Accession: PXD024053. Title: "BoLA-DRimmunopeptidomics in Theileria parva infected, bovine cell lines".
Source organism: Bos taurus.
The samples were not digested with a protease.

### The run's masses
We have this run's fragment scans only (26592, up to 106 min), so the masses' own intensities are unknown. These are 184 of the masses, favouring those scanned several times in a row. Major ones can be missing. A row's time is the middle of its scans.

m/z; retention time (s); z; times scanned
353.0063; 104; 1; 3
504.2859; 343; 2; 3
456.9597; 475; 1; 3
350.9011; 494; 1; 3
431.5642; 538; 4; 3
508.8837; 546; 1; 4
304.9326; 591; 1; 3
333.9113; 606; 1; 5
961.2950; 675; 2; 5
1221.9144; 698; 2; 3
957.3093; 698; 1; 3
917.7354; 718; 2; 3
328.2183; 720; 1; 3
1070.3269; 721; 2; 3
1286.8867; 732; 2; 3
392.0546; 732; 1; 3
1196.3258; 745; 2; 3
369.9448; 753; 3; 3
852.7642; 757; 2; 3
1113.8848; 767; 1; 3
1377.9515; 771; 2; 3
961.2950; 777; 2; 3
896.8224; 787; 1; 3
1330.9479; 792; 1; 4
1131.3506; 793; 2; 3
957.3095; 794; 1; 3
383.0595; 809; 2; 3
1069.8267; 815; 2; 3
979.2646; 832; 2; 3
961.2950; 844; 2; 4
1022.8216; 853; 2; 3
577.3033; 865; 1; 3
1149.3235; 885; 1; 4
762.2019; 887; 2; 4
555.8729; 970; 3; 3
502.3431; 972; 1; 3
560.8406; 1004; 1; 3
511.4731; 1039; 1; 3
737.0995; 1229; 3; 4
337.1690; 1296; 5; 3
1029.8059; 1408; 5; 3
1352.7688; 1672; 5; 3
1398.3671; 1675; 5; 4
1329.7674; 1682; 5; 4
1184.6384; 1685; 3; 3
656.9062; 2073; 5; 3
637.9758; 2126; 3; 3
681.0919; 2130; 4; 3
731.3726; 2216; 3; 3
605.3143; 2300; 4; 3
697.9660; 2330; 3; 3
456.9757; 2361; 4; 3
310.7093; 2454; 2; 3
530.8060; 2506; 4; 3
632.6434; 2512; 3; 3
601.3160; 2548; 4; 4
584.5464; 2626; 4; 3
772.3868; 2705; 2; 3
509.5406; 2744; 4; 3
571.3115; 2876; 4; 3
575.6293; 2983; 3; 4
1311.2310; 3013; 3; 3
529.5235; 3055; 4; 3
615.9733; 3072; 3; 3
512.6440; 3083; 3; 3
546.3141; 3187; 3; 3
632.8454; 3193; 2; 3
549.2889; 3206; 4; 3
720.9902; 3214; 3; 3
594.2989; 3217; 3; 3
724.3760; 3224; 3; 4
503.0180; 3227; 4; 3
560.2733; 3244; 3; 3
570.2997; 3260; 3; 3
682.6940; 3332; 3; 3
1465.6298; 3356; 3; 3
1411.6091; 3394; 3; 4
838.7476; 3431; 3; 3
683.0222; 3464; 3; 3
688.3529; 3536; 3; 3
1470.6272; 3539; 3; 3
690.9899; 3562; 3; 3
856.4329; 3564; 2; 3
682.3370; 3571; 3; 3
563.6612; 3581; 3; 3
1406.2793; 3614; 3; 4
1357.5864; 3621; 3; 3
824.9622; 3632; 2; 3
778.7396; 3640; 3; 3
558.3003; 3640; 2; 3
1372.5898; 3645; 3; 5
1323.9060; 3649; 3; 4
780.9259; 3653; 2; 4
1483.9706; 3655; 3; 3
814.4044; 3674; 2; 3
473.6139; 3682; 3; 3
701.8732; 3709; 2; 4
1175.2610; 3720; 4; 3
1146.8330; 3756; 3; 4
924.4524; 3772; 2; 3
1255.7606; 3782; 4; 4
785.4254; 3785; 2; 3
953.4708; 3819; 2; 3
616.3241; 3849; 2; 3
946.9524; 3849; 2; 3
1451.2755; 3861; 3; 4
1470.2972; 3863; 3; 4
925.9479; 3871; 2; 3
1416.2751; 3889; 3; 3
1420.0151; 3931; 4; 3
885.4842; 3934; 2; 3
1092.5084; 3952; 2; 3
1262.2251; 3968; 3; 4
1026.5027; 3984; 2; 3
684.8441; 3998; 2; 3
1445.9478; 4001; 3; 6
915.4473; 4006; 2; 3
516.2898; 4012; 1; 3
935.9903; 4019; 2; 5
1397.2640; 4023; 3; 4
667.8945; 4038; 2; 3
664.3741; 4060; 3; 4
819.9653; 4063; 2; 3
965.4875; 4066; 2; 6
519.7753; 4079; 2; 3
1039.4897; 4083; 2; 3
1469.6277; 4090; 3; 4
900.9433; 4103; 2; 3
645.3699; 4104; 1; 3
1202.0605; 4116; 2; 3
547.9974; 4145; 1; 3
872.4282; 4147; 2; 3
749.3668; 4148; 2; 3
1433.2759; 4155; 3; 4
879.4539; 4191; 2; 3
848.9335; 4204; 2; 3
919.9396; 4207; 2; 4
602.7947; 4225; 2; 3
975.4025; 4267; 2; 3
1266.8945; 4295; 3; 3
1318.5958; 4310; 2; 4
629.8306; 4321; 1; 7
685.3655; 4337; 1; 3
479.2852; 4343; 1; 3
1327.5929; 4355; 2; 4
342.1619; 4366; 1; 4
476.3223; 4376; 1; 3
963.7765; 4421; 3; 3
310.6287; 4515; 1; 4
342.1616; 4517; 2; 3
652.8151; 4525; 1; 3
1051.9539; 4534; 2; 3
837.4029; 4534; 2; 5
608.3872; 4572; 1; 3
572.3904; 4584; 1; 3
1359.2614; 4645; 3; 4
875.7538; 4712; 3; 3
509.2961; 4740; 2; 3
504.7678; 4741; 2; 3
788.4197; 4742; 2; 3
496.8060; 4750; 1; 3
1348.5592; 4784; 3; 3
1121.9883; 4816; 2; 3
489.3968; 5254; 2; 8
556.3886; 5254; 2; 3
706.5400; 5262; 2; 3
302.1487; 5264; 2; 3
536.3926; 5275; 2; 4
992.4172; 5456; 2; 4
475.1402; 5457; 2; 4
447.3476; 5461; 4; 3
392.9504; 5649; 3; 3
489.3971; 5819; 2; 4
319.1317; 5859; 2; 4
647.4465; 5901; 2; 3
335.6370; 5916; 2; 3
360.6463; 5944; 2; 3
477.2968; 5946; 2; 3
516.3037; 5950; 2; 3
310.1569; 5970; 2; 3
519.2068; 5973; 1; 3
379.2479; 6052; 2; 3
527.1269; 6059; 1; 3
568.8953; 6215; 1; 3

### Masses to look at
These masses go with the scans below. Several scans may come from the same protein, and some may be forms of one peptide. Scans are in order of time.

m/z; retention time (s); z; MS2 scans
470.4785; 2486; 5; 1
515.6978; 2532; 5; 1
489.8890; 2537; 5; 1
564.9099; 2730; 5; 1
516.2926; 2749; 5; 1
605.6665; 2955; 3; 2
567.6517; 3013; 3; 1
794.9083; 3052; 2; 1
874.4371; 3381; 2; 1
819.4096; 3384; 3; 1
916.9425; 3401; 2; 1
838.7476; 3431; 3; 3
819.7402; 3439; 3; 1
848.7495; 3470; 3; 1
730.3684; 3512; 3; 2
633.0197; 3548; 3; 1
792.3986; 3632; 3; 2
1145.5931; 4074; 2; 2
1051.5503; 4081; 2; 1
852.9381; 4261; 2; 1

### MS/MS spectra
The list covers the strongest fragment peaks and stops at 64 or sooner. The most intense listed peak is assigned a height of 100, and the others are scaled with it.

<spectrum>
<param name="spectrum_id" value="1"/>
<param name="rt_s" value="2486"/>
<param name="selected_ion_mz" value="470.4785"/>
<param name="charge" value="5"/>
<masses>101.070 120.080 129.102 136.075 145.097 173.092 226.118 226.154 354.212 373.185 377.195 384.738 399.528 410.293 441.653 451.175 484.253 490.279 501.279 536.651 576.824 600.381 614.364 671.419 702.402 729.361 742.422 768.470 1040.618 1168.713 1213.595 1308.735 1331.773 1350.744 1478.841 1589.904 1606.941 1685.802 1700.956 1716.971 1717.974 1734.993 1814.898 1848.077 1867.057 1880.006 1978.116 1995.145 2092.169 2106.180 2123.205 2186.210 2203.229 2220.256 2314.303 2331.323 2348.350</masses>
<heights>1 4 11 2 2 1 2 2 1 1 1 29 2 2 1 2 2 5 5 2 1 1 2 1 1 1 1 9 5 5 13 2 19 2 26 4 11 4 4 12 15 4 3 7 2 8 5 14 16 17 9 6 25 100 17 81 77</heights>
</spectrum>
Match: KPQFLQKFYKIRLPEREK
Confidence: high
Source protein: FAT atypical cadherin 1 (FAT1, A0A3Q1M5W5)
Annotated peaks: 1040.62 (y8), 1168.71 (y9), 1331.77 (y10), 1478.84 (y11), 1606.94 (y12), 1734.99 (y13), 1848.08 (y14), 1995.15 (y15), 2123.21 (y16), 2220.26 (y17), 226.15 (b2), 354.21 (b3), 501.28 (b4), 614.36 (b5), 742.42 (b6), 1308.74 (b10), 129.10 (y1-H2O), 1589.90 (y12-NH3), 1716.97 (y13-H2O), 1717.97 (y13-NH3), 1978.12 (y15-NH3), 2106.18 (y16-NH3), 2203.23 (y17-NH3), 484.25 (b4-NH3), 2348.35 (precursor), 226.12 (internal PQ), 373.19 (internal PQF), 101.07 (immonium Q), 120.08 (immonium F), 136.08 (immonium Y)

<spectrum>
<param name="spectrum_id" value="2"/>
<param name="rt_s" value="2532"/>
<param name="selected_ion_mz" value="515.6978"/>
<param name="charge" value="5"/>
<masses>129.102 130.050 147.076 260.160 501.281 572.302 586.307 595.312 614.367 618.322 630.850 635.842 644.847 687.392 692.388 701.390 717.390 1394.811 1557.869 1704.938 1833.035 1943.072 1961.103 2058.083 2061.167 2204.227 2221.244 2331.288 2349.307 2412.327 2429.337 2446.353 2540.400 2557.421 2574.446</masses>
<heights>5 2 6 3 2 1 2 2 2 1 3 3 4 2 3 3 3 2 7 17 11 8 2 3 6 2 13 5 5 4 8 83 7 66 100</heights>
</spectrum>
Against scan 1, the neutral mass is about 226.10 Da heavier. The peaks in common include scan 1's b4 and b5. Shifted by that mass: that scan's y9 to 1394.81 (y11 here), y10 to 1557.87 (y12 here), y11 to 1704.94 (y13 here), y12 to 1833.04 (y14 here), y13 to 1961.10 (y15 here).
Match: KPQFLQKFYKIRLPEREKPE
Confidence: fairly high
Source protein: FAT atypical cadherin 1 (FAT1, A0A3Q1M5W5)
Annotated peaks: 1394.81 (y11), 1557.87 (y12), 1704.94 (y13), 1833.04 (y14), 1961.10 (y15), 2221.24 (y17), 2349.31 (y18), 2446.35 (y19), 501.28 (b4), 614.37 (b5), 130.05 (y1-H2O), 1943.07 (y15-H2O), 2204.23 (y17-NH3), 2331.29 (y18-H2O), 2429.34 (y19-NH3), 2574.45 (precursor)

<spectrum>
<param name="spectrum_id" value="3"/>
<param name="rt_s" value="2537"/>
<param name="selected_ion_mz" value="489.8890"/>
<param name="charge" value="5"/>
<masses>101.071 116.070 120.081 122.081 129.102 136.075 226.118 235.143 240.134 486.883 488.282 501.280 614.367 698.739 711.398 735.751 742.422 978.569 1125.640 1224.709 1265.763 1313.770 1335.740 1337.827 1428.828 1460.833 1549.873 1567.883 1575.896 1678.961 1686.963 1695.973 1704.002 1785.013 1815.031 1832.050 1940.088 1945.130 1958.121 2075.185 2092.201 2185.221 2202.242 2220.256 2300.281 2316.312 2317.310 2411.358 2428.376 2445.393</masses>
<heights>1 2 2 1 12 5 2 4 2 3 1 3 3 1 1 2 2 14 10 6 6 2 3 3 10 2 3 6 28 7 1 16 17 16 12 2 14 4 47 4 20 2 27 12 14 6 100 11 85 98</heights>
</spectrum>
Relative to scan 1, the neutral mass is about 97.05 Da heavier. Shared peaks include scan 1's b4, b5 and b6. Shifted by that mass: that scan's y9 to 1265.76 (y10 here), y10 to 1428.83 (y11 here), y11 to 1575.90 (y12 here), y12 to 1704.00 (y13 here), y13 to 1832.05 (y14 here).
Match: KPQFLQKFYKIRLPEREKP
Confidence: high
Source protein: FAT atypical cadherin 1 (FAT1, A0A3Q1M5W5)
Annotated peaks: 116.07 (y1), 1265.76 (y10), 1428.83 (y11), 1575.90 (y12), 1704.00 (y13), 1832.05 (y14), 1945.13 (y15), 2092.20 (y16), 2220.26 (y17), 2317.31 (y18), 501.28 (b4), 614.37 (b5), 742.42 (b6), 2202.24 (b17), 1686.96 (y13-NH3), 1815.03 (y14-NH3), 2075.19 (y16-NH3), 2300.28 (y18-NH3), 2185.22 (b17-NH3), 2445.39 (precursor), 226.12 (internal PQ), 101.07 (immonium Q), 120.08 (immonium F), 136.08 (immonium Y)

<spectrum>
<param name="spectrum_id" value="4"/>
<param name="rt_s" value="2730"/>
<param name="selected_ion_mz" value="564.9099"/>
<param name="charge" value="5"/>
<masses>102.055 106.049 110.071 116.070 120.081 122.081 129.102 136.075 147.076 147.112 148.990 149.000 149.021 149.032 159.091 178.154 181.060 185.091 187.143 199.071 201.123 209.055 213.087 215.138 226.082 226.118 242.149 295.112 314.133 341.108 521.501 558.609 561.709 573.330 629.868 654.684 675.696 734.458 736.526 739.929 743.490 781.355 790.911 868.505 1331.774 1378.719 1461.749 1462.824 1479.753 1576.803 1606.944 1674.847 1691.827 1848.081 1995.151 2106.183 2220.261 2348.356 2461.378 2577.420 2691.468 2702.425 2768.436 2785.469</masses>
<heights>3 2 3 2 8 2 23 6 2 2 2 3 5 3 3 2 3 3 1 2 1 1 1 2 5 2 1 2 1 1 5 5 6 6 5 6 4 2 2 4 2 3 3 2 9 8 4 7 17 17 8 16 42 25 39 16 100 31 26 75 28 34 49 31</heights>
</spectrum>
Relative to scan 1, the neutral mass is about 472.16 Da heavier. The peaks in common include that scan's y10, y12, y14, y15 and y17.
Match: ENDNKPQFLQKFYKIRLPEREK
Confidence: fairly high
Source protein: FAT atypical cadherin 1 (FAT1, A0A3Q1M5W5)
Annotated peaks: 147.11 (y1), 1331.77 (y10), 739.93 (y11 2+), 1606.94 (y12), 1848.08 (y14), 1995.15 (y15), 2220.26 (y17), 2348.36 (y18), 2577.42 (y20), 2691.47 (y21), 129.10 (y1-H2O), 2106.18 (y16-NH3), 226.08 (b2-H2O), 341.11 (b3-H2O), 102.06 (a1), 226.12 (internal PQ), 242.15 (internal LQ), 120.08 (immonium F), 136.08 (immonium Y)

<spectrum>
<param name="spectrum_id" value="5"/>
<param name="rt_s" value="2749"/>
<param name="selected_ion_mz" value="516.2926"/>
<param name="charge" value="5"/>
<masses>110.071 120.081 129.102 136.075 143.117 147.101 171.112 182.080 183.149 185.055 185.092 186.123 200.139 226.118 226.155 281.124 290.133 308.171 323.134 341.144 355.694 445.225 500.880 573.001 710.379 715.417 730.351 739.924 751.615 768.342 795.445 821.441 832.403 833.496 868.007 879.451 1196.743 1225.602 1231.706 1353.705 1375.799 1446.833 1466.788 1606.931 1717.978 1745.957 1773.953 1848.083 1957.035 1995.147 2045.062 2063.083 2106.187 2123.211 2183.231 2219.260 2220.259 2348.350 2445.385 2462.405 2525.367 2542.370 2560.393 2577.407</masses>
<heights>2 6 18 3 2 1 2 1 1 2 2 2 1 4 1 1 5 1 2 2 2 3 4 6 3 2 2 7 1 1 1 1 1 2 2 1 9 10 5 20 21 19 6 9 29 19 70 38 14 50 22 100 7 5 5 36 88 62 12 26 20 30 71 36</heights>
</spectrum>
Against scan 1, the neutral mass is about 229.07 Da heavier. The peaks in common include that scan's y12, y14, y15, y16 and y17. Shifted by that mass: scan 1's b4 to 730.35 (b6 here).
Match: DNKPQFLQKFYKIRLPEREK
Confidence: fairly high
Source protein: FAT atypical cadherin 1 (FAT1, A0A3Q1M5W5)
Annotated peaks: 739.92 (y11 2+), 1606.93 (y12), 868.01 (y13 2+), 1848.08 (y14), 1995.15 (y15), 2123.21 (y16), 2220.26 (y17), 2348.35 (y18), 2462.41 (y19), 1231.71 (y19 2+), 730.35 (b6), 129.10 (y1-H2O), 1717.98 (y13-NH3), 2106.19 (y16-NH3), 2445.39 (y19-NH3), 341.14 (b3-NH3), 120.08 (immonium F), 136.08 (immonium Y)

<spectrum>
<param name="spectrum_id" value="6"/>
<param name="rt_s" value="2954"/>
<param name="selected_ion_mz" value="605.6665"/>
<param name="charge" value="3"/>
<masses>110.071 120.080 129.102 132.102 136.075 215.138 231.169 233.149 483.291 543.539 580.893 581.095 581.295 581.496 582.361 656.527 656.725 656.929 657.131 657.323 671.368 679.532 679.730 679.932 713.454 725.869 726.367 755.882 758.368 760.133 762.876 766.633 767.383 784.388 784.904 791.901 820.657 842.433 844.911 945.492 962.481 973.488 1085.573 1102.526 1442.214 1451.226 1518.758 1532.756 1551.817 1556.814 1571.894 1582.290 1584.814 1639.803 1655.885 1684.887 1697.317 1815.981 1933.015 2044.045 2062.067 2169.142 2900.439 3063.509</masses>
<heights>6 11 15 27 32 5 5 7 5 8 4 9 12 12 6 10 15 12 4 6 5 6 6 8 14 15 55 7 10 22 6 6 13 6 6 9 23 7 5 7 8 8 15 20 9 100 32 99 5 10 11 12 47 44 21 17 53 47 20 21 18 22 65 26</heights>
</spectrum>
Match: NEHGKFFIEPKTGVVL
Confidence: fairly high
Source protein: FAT atypical cadherin 1 (FAT1, A0A3Q1M5W5)
Annotated peaks: 132.10 (y1), 231.17 (y2), 713.45 (y7), 1571.89 (y14), 973.49 (b8), 1102.53 (b9), 1584.81 (b14), 945.49 (a8), 1556.81 (a14), 110.07 (immonium H), 120.08 (immonium F)

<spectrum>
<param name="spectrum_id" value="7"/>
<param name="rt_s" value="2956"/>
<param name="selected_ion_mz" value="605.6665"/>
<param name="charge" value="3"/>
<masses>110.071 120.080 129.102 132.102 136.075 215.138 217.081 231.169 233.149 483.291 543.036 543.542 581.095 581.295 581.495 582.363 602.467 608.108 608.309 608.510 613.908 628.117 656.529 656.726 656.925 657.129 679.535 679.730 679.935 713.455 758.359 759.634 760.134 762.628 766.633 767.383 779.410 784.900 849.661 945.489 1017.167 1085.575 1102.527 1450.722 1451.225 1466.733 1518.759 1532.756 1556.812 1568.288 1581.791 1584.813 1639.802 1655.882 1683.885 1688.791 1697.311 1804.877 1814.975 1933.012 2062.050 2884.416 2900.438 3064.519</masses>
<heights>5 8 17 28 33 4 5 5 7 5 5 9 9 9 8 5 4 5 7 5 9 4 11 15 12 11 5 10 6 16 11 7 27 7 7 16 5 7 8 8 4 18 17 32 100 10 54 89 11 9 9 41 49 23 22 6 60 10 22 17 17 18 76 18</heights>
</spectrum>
The same precursor as scan 6 and at about the same time. Recurring here: scan 6's b9, b14, y1, y2 and y7.
Match: NEHGKFFIEPKTGVVL
Confidence: low
Source protein: FAT atypical cadherin 1 (FAT1, A0A3Q1M5W5), if the peptide is right
Annotated peaks: 132.10 (y1), 231.17 (y2), 713.46 (y7), 1102.53 (b9), 1584.81 (b14), 1683.89 (b15), 1556.81 (a14), 1655.88 (a15), 1814.98 (precursor), 110.07 (immonium H), 120.08 (immonium F)

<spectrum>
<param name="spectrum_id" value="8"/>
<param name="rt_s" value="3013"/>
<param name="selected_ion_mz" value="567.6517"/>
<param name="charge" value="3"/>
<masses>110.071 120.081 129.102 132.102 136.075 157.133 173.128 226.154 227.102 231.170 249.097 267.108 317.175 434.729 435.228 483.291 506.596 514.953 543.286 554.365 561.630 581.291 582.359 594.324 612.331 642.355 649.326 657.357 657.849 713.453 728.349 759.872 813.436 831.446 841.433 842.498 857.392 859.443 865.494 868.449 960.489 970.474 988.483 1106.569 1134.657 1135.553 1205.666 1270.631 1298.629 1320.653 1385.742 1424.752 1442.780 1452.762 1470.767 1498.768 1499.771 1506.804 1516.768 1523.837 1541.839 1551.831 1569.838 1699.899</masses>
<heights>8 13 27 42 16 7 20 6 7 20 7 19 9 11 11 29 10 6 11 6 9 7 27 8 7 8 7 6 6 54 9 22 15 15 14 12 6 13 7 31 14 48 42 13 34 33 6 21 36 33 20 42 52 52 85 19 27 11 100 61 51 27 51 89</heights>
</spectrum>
Compared with scan 6, this peptide measures about 114.04 Da lighter. The peaks in common include scan 6's y1, y2 and y7. Shifted by that mass: scan 6's b8 to 859.44 (b7 here), b9 to 988.48 (b8 here), b14 to 1470.77 (b13 here).
Match: EHGKFFIEPKTGVVL
Confidence: fairly high
Source protein: FAT atypical cadherin 1 (FAT1, A0A3Q1M5W5)
Annotated peaks: 132.10 (y1), 231.17 (y2), 713.45 (y7), 842.50 (y8), 267.11 (b2), 859.44 (b7), 988.48 (b8), 657.85 (b11 2+), 1470.77 (b13), 1569.84 (b14), 249.10 (b2-H2O), 728.35 (b6-H2O), 841.43 (b7-H2O), 970.47 (b8-H2O), 649.33 (b11-NH3 2+), 1452.76 (b13-H2O), 1551.83 (b14-H2O), 831.45 (a7), 960.49 (a8), 1442.78 (a13), 1541.84 (a14), 483.29 (internal PKTGV), 582.36 (internal PKTGVV), 110.07 (immonium H), 120.08 (immonium F)

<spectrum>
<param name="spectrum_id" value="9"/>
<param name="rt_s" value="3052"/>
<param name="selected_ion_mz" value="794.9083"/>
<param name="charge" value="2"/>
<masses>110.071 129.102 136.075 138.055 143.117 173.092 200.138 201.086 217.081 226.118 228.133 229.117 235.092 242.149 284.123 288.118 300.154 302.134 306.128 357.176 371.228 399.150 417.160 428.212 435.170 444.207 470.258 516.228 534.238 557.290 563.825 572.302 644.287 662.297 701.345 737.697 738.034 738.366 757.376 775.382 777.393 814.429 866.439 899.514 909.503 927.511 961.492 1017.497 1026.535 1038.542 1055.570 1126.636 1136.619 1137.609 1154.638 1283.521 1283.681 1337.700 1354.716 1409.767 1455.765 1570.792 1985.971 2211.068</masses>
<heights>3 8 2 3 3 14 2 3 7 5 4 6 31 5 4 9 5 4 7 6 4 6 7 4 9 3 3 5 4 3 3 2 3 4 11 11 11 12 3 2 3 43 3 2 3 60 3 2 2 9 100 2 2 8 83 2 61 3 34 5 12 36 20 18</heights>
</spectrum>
Match: KEINSEIIQVEATD
Confidence: high
Source protein: FAT atypical cadherin 1 (FAT1, A0A3Q1M5W5)
Annotated peaks: 235.09 (y2), 306.13 (y3), 435.17 (y4), 534.24 (y5), 662.30 (y6), 775.38 (y7), 1017.50 (y9), 371.23 (b3), 572.30 (b5), 701.35 (b6), 814.43 (b7), 927.51 (b8), 1055.57 (b9), 1154.64 (b10), 1283.68 (b11), 1354.72 (b12), 1455.77 (b13), 217.08 (y2-H2O), 288.12 (y3-H2O), 417.16 (y4-H2O), 516.23 (y5-H2O), 644.29 (y6-H2O), 757.38 (y7-H2O), 909.50 (b8-H2O), 1038.54 (b9-NH3), 1136.62 (b10-H2O), 1137.61 (b10-NH3), 1337.70 (b12-NH3), 899.51 (a8), 1126.64 (a10), 173.09 (internal AT), 200.14 (internal IN-CO), 201.09 (internal EA), 228.13 (internal IN), 229.12 (internal VE), 242.15 (internal IQ), 284.12 (internal EAT-H2O), 300.15 (internal VEA), 302.13 (internal EAT), 357.18 (internal EIN), 428.21 (internal QVEA), 444.21 (internal EINS), 470.26 (internal IQVE)

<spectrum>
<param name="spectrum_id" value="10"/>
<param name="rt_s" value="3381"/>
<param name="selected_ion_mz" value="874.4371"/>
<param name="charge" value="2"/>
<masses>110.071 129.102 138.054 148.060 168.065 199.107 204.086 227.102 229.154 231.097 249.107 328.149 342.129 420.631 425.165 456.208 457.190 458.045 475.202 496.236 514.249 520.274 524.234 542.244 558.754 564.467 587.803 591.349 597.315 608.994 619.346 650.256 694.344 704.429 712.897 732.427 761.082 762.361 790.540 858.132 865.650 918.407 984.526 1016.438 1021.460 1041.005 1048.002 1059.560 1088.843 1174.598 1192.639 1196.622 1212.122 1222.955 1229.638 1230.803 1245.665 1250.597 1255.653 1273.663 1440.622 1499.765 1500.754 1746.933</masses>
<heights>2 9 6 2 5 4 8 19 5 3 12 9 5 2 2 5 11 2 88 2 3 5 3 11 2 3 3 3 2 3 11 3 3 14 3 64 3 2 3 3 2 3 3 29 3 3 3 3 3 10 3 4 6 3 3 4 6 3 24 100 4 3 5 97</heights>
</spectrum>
Match: KYEVVIPEDTVPETE
Confidence: high
Source protein: FAT atypical cadherin 1 (FAT1, A0A3Q1M5W5)
Annotated peaks: 148.06 (y1), 249.11 (y2), 475.20 (y4), 1016.44 (y9), 520.27 (b4), 619.35 (b5), 732.43 (b6), 1174.60 (b10), 587.80 (b10 2+), 1273.66 (b11), 1499.77 (b13), 231.10 (y2-H2O), 457.19 (y4-H2O), 1255.65 (b11-H2O), 591.35 (a5), 704.43 (a6), 1245.67 (a11), 199.11 (internal PE-CO), 227.10 (internal PE), 328.15 (internal PET), 342.13 (internal PED), 542.24 (internal PEDTV)

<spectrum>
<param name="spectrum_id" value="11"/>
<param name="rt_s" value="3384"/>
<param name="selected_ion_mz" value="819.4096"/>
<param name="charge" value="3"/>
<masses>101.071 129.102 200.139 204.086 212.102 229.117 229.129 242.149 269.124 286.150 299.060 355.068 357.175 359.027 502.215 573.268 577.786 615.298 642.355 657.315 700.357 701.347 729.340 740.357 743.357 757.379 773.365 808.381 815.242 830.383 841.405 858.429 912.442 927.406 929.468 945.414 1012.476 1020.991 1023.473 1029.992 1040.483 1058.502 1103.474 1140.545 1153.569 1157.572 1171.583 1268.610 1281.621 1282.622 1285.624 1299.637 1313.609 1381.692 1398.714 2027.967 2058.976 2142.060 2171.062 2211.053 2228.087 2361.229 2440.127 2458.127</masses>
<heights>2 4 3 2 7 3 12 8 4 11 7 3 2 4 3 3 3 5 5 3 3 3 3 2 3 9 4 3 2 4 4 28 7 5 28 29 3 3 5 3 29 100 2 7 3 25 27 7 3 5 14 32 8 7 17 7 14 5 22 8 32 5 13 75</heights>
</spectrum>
Match: EDKEINSEIIQVEATDKDLGPN-(amid)
Confidence: high
Source protein: FAT atypical cadherin 1 (FAT1, A0A3Q1M5W5)
Annotated peaks: 229.13 (y2), 286.15 (y3), 642.36 (y6), 757.38 (y7), 858.43 (y8), 929.47 (y9), 1157.57 (y11), 1285.62 (y12), 502.22 (b4), 615.30 (b5), 729.34 (b6), 945.41 (b8), 1058.50 (b9), 1171.58 (b10), 1299.64 (b11), 1398.71 (b12), 2171.06 (b19), 2228.09 (b20), 212.10 (y2-NH3), 269.12 (y3-NH3), 740.36 (y7-NH3), 841.41 (y8-NH3), 912.44 (y9-NH3), 1140.55 (y11-NH3), 1268.61 (y12-NH3), 927.41 (b8-H2O), 1040.48 (b9-H2O), 1153.57 (b10-H2O), 577.79 (b10-NH3 2+), 1281.62 (b11-H2O), 1282.62 (b11-NH3), 1381.69 (b12-NH3), 1020.99 (b18-NH3 2+), 2211.05 (b20-NH3), 701.35 (a6), 229.12 (internal VE), 242.15 (internal IQ), 357.18 (internal EIN), 101.07 (immonium Q)

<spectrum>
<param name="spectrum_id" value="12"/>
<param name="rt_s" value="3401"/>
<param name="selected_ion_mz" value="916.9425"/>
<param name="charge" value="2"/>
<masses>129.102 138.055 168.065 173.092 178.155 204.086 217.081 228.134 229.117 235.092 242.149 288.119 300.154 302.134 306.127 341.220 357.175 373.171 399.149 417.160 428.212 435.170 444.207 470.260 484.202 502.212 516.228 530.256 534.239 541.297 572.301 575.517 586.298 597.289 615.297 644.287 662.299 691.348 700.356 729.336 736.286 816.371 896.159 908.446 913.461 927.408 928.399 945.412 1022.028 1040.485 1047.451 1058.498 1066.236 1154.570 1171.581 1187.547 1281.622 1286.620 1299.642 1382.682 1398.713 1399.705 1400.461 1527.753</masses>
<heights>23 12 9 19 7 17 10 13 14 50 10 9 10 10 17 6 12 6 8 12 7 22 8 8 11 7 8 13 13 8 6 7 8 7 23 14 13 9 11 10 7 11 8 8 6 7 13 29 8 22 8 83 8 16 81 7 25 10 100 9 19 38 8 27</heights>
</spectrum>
Relative to scan 9, this peptide measures about 244.07 Da heavier. Shared peaks include scan 9's y2, y3, y4, y5 and y6. Shifted by that mass: scan 9's b3 to 615.30 (b5 here), b5 to 816.37 (b7 here), b6 to 945.41 (b8 here), b7 to 1058.50 (b9 here), b8 to 1171.58 (b10 here).
Match: EDKEINSEIIQVEATD
Confidence: high
Source protein: FAT atypical cadherin 1 (FAT1, A0A3Q1M5W5)
Annotated peaks: 235.09 (y2), 306.13 (y3), 435.17 (y4), 534.24 (y5), 662.30 (y6), 373.17 (b3), 502.21 (b4), 615.30 (b5), 729.34 (b6), 816.37 (b7), 945.41 (b8), 1058.50 (b9), 1171.58 (b10), 586.30 (b10 2+), 1299.64 (b11), 1398.71 (b12), 1527.75 (b13), 288.12 (y3-H2O), 417.16 (y4-H2O), 516.23 (y5-H2O), 644.29 (y6-H2O), 484.20 (b4-H2O), 597.29 (b5-H2O), 927.41 (b8-H2O), 1040.49 (b9-H2O), 1281.62 (b11-H2O), 691.35 (b12-NH3 2+), 217.08 (a2), 173.09 (internal AT), 228.13 (internal IN), 229.12 (internal VE), 242.15 (internal IQ), 300.15 (internal VEA), 302.13 (internal EAT), 341.22 (internal IQV), 357.18 (internal EIN), 428.21 (internal QVEA), 444.21 (internal EINS), 470.26 (internal IQVE)

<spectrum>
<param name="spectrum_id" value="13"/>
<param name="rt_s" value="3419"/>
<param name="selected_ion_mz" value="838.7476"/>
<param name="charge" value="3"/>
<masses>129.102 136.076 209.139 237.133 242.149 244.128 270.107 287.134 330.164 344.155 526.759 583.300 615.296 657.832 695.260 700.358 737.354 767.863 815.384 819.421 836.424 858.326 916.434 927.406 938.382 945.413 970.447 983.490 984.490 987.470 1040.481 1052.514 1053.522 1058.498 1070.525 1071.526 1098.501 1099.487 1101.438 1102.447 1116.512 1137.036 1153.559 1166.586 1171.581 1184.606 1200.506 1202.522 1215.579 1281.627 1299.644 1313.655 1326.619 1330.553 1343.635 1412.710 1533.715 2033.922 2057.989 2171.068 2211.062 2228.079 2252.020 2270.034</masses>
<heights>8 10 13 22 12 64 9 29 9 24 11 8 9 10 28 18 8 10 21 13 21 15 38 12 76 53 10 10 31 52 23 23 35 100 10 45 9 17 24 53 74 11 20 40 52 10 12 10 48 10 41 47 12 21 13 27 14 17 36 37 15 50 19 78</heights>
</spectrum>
Compared with scan 12, the neutral mass is about 681.35 Da heavier. The peaks in common include scan 12's b5, b8, b9, b10 and b11. Moved by the same mass: scan 12's y2 to 916.43 (y9 here), y3 to 987.47 (y10 here), y4 to 1116.51 (y11 here), y5 to 1215.58 (y12 here), y6 to 1343.64 (y13 here).
Match: EDKEINSEIIQVEATDKDLGPNG
Confidence: high
Source protein: FAT atypical cadherin 1 (FAT1, A0A3Q1M5W5)
Annotated peaks: 287.13 (y3), 344.16 (y4), 700.36 (y7), 815.38 (y8), 916.43 (y9), 987.47 (y10), 1116.51 (y11), 1215.58 (y12), 1343.64 (y13), 1071.53 (y20 2+), 615.30 (b5), 945.41 (b8), 1058.50 (b9), 1171.58 (b10), 1299.64 (b11), 2057.99 (b18), 2171.07 (b19), 2228.08 (b20), 270.11 (y3-NH3), 970.45 (y10-NH3), 1098.50 (y11-H2O), 1099.49 (y11-NH3), 1326.62 (y13-NH3), 927.41 (b8-H2O), 1040.48 (b9-H2O), 1153.56 (b10-H2O), 1281.63 (b11-H2O), 2211.06 (b20-NH3), 242.15 (internal IQ), 330.16 (internal SEI)
Probable co-eluting peptide: HVPQTSSVFSIEVYPEDHSEPQ, 3+, precursor 838.06. Ions: 237.13 (b2), 244.13 (y2), 737.35 (b7), 836.42 (b8), 938.38 (y8), 983.49 (b9), 1070.53 (b10), 1101.44 (y9), 1200.51 (y10)

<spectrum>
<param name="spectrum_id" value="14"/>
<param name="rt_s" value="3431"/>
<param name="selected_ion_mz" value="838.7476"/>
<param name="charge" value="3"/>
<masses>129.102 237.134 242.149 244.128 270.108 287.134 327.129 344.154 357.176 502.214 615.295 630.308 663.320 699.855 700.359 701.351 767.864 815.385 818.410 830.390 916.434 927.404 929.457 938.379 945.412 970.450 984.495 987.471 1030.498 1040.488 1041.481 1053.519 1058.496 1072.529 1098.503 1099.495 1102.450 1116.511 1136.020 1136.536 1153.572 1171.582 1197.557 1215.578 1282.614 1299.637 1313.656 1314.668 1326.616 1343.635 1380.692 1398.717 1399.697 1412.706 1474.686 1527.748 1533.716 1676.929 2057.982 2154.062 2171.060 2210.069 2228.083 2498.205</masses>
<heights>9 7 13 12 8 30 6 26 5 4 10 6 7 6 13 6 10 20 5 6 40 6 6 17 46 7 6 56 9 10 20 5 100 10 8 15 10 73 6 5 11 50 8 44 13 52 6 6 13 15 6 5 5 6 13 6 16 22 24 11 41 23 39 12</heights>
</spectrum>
The same precursor as scan 13 and at about the same time. Shared peaks include scan 13's y4, y7, y8, y9, y10, y11, y12 and y13.
Match: EDKEINSEIIQVEATDKDLGPNG
Confidence: high
Source protein: FAT atypical cadherin 1 (FAT1, A0A3Q1M5W5)
Annotated peaks: 287.13 (y3), 344.15 (y4), 700.36 (y7), 815.39 (y8), 916.43 (y9), 987.47 (y10), 1116.51 (y11), 1215.58 (y12), 1343.64 (y13), 502.21 (b4), 615.30 (b5), 945.41 (b8), 1058.50 (b9), 1171.58 (b10), 1299.64 (b11), 1398.72 (b12), 699.86 (b12 2+), 1527.75 (b13), 2057.98 (b18), 2171.06 (b19), 2228.08 (b20), 270.11 (y3-NH3), 327.13 (y4-NH3), 970.45 (y10-NH3), 1098.50 (y11-H2O), 1099.50 (y11-NH3), 1326.62 (y13-NH3), 663.32 (y13-H2O 2+), 927.40 (b8-H2O), 1040.49 (b9-H2O), 1153.57 (b10-H2O), 1282.61 (b11-NH3), 1380.69 (b12-H2O), 2210.07 (b20-H2O), 1030.50 (a9), 242.15 (internal IQ), 244.13 (internal DK), 357.18 (internal EIN)

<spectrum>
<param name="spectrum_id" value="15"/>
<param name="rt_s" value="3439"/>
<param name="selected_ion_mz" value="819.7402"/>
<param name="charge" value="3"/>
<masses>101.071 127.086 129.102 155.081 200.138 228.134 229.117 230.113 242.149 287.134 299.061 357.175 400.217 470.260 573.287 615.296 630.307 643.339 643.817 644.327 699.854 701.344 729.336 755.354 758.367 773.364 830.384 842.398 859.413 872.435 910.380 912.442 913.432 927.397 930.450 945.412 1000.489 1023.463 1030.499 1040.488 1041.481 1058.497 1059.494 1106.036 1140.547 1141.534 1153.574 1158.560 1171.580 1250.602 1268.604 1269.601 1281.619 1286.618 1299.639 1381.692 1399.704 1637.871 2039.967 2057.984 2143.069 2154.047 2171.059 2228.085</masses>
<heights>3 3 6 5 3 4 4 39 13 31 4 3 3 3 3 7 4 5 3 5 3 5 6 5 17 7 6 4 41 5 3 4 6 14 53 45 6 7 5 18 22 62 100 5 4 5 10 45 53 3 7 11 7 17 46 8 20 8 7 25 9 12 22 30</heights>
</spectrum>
Compared with scan 11, the neutral mass is about 0.99 Da heavier. Shared peaks include scan 11's b5, b6, b8, b9, b10, b11, b19 and b20. Shifted by that mass: that scan's y3 to 287.13, y6 to 643.34, y7 to 758.37, y8 to 859.41, y9 to 930.45.
Match: EDKEINSEIIQVEATDKDLGPN
Confidence: high
Source protein: FAT atypical cadherin 1 (FAT1, A0A3Q1M5W5)
Annotated peaks: 230.11 (y2), 287.13 (y3), 400.22 (y4), 643.34 (y6), 758.37 (y7), 859.41 (y8), 930.45 (y9), 1059.49 (y10), 1158.56 (y11), 1286.62 (y12), 643.82 (y12 2+), 1399.70 (y13), 615.30 (b5), 729.34 (b6), 945.41 (b8), 1058.50 (b9), 1171.58 (b10), 1299.64 (b11), 699.85 (b12 2+), 2057.98 (b18), 2171.06 (b19), 2228.09 (b20), 912.44 (y9-H2O), 1140.55 (y11-H2O), 1141.53 (y11-NH3), 1268.60 (y12-H2O), 1269.60 (y12-NH3), 927.40 (b8-H2O), 1040.49 (b9-H2O), 1153.57 (b10-H2O), 1281.62 (b11-H2O), 1381.69 (b12-NH3), 2039.97 (b18-H2O), 2154.05 (b19-NH3), 1106.04 (b20-NH3 2+), 701.34 (a6), 1030.50 (a9), 2143.07 (a19), 127.09 (internal GP-CO), 155.08 (internal GP), 200.14 (internal IN-CO), 228.13 (internal IN), 229.12 (internal VE), 242.15 (internal IQ), 357.18 (internal EIN), 470.26 (internal IQVE), 101.07 (immonium Q)

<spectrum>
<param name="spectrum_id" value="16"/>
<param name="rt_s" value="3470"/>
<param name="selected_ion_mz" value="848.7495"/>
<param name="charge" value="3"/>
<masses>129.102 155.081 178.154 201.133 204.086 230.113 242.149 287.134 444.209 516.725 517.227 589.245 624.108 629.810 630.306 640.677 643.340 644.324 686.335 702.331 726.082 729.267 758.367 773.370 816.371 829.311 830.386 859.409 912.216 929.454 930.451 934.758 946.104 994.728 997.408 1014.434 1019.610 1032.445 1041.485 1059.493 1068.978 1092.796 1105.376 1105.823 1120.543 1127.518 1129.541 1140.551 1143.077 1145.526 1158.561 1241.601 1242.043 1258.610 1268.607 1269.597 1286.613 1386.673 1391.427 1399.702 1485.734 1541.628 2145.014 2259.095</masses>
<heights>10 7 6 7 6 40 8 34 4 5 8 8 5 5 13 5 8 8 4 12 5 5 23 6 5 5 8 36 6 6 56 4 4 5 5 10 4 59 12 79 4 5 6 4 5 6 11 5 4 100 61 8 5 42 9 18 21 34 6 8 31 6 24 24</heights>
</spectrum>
Against scan 15, the neutral mass is about 87.03 Da heavier. The peaks in common include scan 15's y6, y7, y8, y9, y10, y11, y12 and y13. Moved by the same mass: that scan's b5 to 702.33 (b6 here), b6 to 816.37 (b7 here), b8 to 1032.45 (b9 here), b9 to 1145.53 (b10 here), b10 to 1258.61 (b11 here).
Match: SEDKEINSEIIQVEATDKDLGPN
Confidence: high
Source protein: FAT atypical cadherin 1 (FAT1, A0A3Q1M5W5)
Annotated peaks: 230.11 (y2), 287.13 (y3), 643.34 (y6), 758.37 (y7), 859.41 (y8), 930.45 (y9), 1059.49 (y10), 1158.56 (y11), 1286.61 (y12), 1399.70 (y13), 589.25 (b5), 702.33 (b6), 816.37 (b7), 1032.45 (b9), 516.73 (b9 2+), 1145.53 (b10), 1258.61 (b11), 629.81 (b11 2+), 1386.67 (b12), 1485.73 (b13), 2145.01 (b19), 1041.49 (y10-H2O), 1140.55 (y11-H2O), 1268.61 (y12-H2O), 1269.60 (y12-NH3), 1014.43 (b9-H2O), 1127.52 (b10-H2O), 1120.54 (b20-H2O 2+), 155.08 (internal GP), 242.15 (internal IQ), 444.21 (internal EINS)

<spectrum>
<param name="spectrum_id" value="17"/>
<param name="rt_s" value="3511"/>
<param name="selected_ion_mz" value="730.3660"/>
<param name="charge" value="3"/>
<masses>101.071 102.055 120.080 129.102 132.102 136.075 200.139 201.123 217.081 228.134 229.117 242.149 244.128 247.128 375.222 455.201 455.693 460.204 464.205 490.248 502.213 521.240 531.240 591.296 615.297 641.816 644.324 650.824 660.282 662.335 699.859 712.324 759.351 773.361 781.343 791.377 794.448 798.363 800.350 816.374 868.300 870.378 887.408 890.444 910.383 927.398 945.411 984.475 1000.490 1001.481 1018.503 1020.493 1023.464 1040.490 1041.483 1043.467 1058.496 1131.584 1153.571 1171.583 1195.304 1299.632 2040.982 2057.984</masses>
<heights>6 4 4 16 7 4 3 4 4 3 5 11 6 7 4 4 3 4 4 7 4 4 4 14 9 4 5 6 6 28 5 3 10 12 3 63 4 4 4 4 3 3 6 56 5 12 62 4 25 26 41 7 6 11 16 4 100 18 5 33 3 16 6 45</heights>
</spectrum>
Relative to scan 15, the neutral mass is about 268.12 Da lighter. The peaks in common include that scan's b5, b8, b9, b10, b11, b12 2+ and b18. Moved by the same mass: scan 15's y6 to 375.22 (y3 here), y7 to 490.25 (y4 here), y8 to 591.30 (y5 here), y9 to 662.34 (y6 here), y10 to 791.38 (y7 here).
Match: EDKEINSEIIQVEATDKDL
Confidence: high
Source protein: FAT atypical cadherin 1 (FAT1, A0A3Q1M5W5)
Annotated peaks: 132.10 (y1), 247.13 (y2), 375.22 (y3), 490.25 (y4), 591.30 (y5), 662.34 (y6), 791.38 (y7), 890.44 (y8), 1018.50 (y9), 1131.58 (y10), 502.21 (b4), 615.30 (b5), 816.37 (b7), 945.41 (b8), 1058.50 (b9), 1171.58 (b10), 1299.63 (b11), 699.86 (b12 2+), 2057.98 (b18), 229.12 (y2-H2O), 644.32 (y6-H2O), 773.36 (y7-H2O), 1000.49 (y9-H2O), 1001.48 (y9-NH3), 798.36 (b7-H2O), 927.40 (b8-H2O), 464.21 (b8-H2O 2+), 1040.49 (b9-H2O), 521.24 (b9-NH3 2+), 1153.57 (b10-H2O), 641.82 (b11-NH3 2+), 1020.49 (b18-H2O 2+), 102.06 (a1), 217.08 (a2), 200.14 (internal IN-CO), 228.13 (internal IN), 242.15 (internal IQ), 244.13 (internal DK), 460.20 (internal TDKD), 101.07 (immonium Q)

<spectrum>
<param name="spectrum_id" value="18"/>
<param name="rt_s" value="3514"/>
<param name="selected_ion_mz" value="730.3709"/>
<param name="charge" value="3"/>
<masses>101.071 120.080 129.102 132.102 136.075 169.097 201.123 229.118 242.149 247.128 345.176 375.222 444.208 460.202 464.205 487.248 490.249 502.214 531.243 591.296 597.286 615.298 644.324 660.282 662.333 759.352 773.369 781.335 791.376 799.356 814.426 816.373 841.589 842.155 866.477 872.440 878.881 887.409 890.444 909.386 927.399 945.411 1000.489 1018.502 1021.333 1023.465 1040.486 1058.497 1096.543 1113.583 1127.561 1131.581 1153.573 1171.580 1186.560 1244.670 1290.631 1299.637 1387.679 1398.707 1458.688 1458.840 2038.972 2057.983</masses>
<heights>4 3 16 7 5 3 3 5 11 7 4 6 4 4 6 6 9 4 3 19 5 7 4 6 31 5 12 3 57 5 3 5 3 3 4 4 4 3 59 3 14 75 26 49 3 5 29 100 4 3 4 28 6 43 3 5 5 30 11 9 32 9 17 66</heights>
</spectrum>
The same precursor as scan 17 and at about the same time. Recurring here: that scan's y3, y4, y5, y6, y7, y8, y9 and y10.
Match: EDKEINSEIIQVEATDKDL
Confidence: fairly high
Source protein: FAT atypical cadherin 1 (FAT1, A0A3Q1M5W5)
Annotated peaks: 132.10 (y1), 247.13 (y2), 375.22 (y3), 490.25 (y4), 591.30 (y5), 662.33 (y6), 791.38 (y7), 890.44 (y8), 1018.50 (y9), 1131.58 (y10), 1244.67 (y11), 502.21 (b4), 615.30 (b5), 816.37 (b7), 945.41 (b8), 1058.50 (b9), 1171.58 (b10), 1299.64 (b11), 1398.71 (b12), 2057.98 (b18), 229.12 (y2-H2O), 644.32 (y6-H2O), 773.37 (y7-H2O), 872.44 (y8-H2O), 1000.49 (y9-H2O), 1113.58 (y10-H2O), 597.29 (b5-H2O), 927.40 (b8-H2O), 464.21 (b8-H2O 2+), 1040.49 (b9-H2O), 1153.57 (b10-H2O), 345.18 (a3), 242.15 (internal IQ), 444.21 (internal EINS), 460.20 (internal TDKD), 101.07 (immonium Q)

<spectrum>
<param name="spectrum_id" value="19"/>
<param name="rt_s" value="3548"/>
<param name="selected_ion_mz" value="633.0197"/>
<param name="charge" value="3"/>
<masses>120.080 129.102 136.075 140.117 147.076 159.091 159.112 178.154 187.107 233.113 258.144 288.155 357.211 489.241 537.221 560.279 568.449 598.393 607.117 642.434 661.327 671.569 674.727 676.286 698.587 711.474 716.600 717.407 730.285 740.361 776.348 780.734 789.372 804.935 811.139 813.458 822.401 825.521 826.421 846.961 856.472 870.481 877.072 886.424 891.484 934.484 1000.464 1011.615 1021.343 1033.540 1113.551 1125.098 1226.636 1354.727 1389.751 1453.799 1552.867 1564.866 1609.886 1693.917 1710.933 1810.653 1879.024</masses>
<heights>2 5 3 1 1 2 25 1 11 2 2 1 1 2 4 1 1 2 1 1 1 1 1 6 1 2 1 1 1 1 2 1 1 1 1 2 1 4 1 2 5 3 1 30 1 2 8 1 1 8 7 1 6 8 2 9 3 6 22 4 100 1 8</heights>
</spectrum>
Match: SVTGVVKILNPLDREEQ
Confidence: high
Source protein: FAT atypical cadherin 1 (FAT1, A0A3Q1M5W5)
Annotated peaks: 147.08 (y1), 676.29 (y5), 789.37 (y6), 886.42 (y7), 1000.46 (y8), 1113.55 (y9), 1226.64 (y10), 1354.73 (y11), 1453.80 (y12), 1552.87 (y13), 1609.89 (y14), 1710.93 (y15), 187.11 (b2), 288.16 (b3), 1011.62 (b10), 1693.92 (y15-NH3), 846.96 (y15-H2O 2+), 159.11 (a2), 258.14 (internal VTG), 357.21 (internal VTGV), 740.36 (internal PLDREE)
Probable co-eluting peptide: DTTVKFEIWDTAGQER, 3+, precursor 632.64. Ions: 489.24 (y4), 560.28 (y5), 661.33 (y6), 776.35 (y7), 934.48 (b8)

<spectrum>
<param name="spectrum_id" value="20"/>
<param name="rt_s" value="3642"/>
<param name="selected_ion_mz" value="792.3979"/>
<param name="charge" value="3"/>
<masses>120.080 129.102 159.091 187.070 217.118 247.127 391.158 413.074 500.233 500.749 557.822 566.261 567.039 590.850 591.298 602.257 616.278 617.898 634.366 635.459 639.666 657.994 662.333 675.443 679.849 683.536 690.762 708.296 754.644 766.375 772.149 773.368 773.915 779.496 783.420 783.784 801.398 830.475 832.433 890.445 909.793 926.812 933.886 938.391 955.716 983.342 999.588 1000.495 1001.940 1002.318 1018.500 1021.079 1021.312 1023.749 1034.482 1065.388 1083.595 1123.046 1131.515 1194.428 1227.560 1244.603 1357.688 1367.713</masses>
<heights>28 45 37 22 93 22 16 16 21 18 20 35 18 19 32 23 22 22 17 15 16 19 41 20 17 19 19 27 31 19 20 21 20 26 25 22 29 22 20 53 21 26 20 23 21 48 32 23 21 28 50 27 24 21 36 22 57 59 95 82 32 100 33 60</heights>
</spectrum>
Against scan 18, the neutral mass is about 186.08 Da heavier. Recurring here: scan 18's y2, y5, y6, y8 and y9. Moved by the same mass: that scan's b8 to 1131.52 (b10 here), b9 to 1244.60 (b11 here), b10 to 1357.69 (b12 here).
Match: VSEDKEINSEIIQVEATDKDL
Confidence: fairly high
Source protein: FAT atypical cadherin 1 (FAT1, A0A3Q1M5W5)
Annotated peaks: 247.13 (y2), 591.30 (y5), 662.33 (y6), 890.45 (y8), 1018.50 (y9), 801.40 (b7), 1131.52 (b10), 566.26 (b10 2+), 1244.60 (b11), 1357.69 (b12), 773.37 (y7-H2O), 1000.50 (y9-H2O), 500.75 (y9-H2O 2+), 1227.56 (b11-NH3)

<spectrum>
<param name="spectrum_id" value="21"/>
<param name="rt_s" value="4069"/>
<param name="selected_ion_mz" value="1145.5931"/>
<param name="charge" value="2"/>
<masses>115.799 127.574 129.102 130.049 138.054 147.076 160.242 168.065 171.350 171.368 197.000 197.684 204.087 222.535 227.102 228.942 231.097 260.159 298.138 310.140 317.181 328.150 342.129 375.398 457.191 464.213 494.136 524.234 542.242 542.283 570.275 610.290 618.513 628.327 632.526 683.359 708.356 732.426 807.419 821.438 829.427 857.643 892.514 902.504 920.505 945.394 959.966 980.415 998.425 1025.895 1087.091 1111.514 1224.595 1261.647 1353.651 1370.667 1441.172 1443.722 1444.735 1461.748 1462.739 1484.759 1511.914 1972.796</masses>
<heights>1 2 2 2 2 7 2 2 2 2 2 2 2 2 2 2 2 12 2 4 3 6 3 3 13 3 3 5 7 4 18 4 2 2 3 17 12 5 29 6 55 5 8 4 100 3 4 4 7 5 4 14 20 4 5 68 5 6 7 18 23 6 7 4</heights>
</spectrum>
Match: TSKYEVVIPEDTVPETEILQ
Confidence: fairly high
Source protein: FAT atypical cadherin 1 (FAT1, A0A3Q1M5W5)
Annotated peaks: 147.08 (y1), 260.16 (y2), 829.43 (y7), 1370.67 (y12), 317.18 (b3), 708.36 (b6), 807.42 (b7), 920.51 (b8), 1461.75 (b13), 130.05 (y1-NH3), 1353.65 (y12-NH3), 902.50 (b8-H2O), 1443.72 (b13-H2O), 892.51 (a8), 227.10 (internal PE), 231.10 (internal ET), 310.14 (internal PET-H2O), 328.15 (internal PET), 342.13 (internal PED), 457.19 (internal PETE), 542.24 (internal PEDTV), 570.28 (internal PETEI), 683.36 (internal PETEIL), 1444.74 (b13-H2O 13C)

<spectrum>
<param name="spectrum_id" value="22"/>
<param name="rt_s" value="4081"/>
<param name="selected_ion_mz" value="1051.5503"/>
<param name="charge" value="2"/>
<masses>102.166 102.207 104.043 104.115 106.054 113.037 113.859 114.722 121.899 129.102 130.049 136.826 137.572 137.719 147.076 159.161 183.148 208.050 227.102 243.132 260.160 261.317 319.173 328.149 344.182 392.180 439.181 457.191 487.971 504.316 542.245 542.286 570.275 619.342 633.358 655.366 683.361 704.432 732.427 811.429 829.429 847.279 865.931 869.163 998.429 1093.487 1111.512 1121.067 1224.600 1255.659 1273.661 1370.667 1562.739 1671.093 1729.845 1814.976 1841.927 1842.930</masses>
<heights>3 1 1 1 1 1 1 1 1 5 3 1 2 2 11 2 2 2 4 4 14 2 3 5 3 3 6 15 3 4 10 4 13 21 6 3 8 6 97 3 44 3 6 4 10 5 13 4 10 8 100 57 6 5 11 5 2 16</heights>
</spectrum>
Compared with scan 21, the neutral mass is about 188.09 Da lighter. The peaks in common include scan 21's y1, y2, y7 and y12. Moved by the same mass: scan 21's b7 to 619.34 (b5 here), b8 to 732.43 (b6 here), b13 to 1273.66 (b11 here).
Match: KYEVVIPEDTVPETEILQ
Confidence: fairly high
Source protein: FAT atypical cadherin 1 (FAT1, A0A3Q1M5W5)
Annotated peaks: 147.08 (y1), 260.16 (y2), 829.43 (y7), 1370.67 (y12), 619.34 (b5), 732.43 (b6), 1273.66 (b11), 1729.85 (b15), 1842.93 (b16), 130.05 (y1-NH3), 243.13 (y2-NH3), 1255.66 (b11-H2O), 704.43 (a6), 227.10 (internal PE), 328.15 (internal PET), 344.18 (internal TEI), 392.18 (internal YEV), 457.19 (internal PETE), 542.25 (internal PEDTV), 570.28 (internal PETEI), 683.36 (internal PETEIL)

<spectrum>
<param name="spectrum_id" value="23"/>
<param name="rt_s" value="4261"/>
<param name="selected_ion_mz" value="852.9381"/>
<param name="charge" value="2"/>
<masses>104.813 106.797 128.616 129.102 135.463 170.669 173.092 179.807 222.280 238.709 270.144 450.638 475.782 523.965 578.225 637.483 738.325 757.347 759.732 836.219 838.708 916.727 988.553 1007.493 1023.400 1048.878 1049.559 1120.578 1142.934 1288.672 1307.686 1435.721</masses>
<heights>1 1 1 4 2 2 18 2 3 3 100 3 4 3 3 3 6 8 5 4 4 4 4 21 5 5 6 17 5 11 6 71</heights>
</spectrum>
Match: SDPVAHMIGVISVEPPG
Confidence: fairly high
Source protein: FAT atypical cadherin 1 (FAT1, A0A3Q1M5W5)
Annotated peaks: 173.09 (y2), 270.14 (y3), 738.33 (b7), 1007.49 (b10), 1120.58 (b11), 1435.72 (b14), 1288.67 (b13-H2O)

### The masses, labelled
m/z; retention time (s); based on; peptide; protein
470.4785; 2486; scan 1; KPQFLQKFYKIRLPEREK; FAT1
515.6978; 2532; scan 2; KPQFLQKFYKIRLPEREKPE; FAT1
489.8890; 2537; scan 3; KPQFLQKFYKIRLPEREKP; FAT1
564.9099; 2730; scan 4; ENDNKPQFLQKFYKIRLPEREK; FAT1
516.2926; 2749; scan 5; DNKPQFLQKFYKIRLPEREK; FAT1
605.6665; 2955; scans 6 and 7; NEHGKFFIEPKTGVVL; FAT1
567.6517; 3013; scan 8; EHGKFFIEPKTGVVL; FAT1
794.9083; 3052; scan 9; KEINSEIIQVEATD; FAT1
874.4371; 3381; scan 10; KYEVVIPEDTVPETE; FAT1
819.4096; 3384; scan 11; EDKEINSEIIQVEATDKDLGPN-(amid); FAT1
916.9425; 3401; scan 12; EDKEINSEIIQVEATD; FAT1
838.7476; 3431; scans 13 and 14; EDKEINSEIIQVEATDKDLGPNG; FAT1
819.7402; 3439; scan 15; EDKEINSEIIQVEATDKDLGPN; FAT1
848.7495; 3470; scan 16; SEDKEINSEIIQVEATDKDLGPN; FAT1
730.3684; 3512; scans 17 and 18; EDKEINSEIIQVEATDKDL; FAT1
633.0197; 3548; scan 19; SVTGVVKILNPLDREEQ; FAT1
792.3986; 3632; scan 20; VSEDKEINSEIIQVEATDKDL; FAT1
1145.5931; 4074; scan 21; TSKYEVVIPEDTVPETEILQ; FAT1
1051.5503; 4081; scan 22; KYEVVIPEDTVPETEILQ; FAT1
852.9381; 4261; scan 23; SDPVAHMIGVISVEPPG; FAT1

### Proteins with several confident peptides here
- Scans 1, 2, 3, 4, 5, 6, 8, 9, 10, 11, 12, 13, 14, 15, 16, 17, 18, 19, 20, 21, 22 and 23: 19 peptides of FAT atypical cadherin 1 (FAT1, A0A3Q1M5W5). These scans cover residues 831-855, 872-888, 1238-1261, 1295-1310, 1370-1386 and 1458-1477 of its 4600 residues. Scan 7 may belong here too.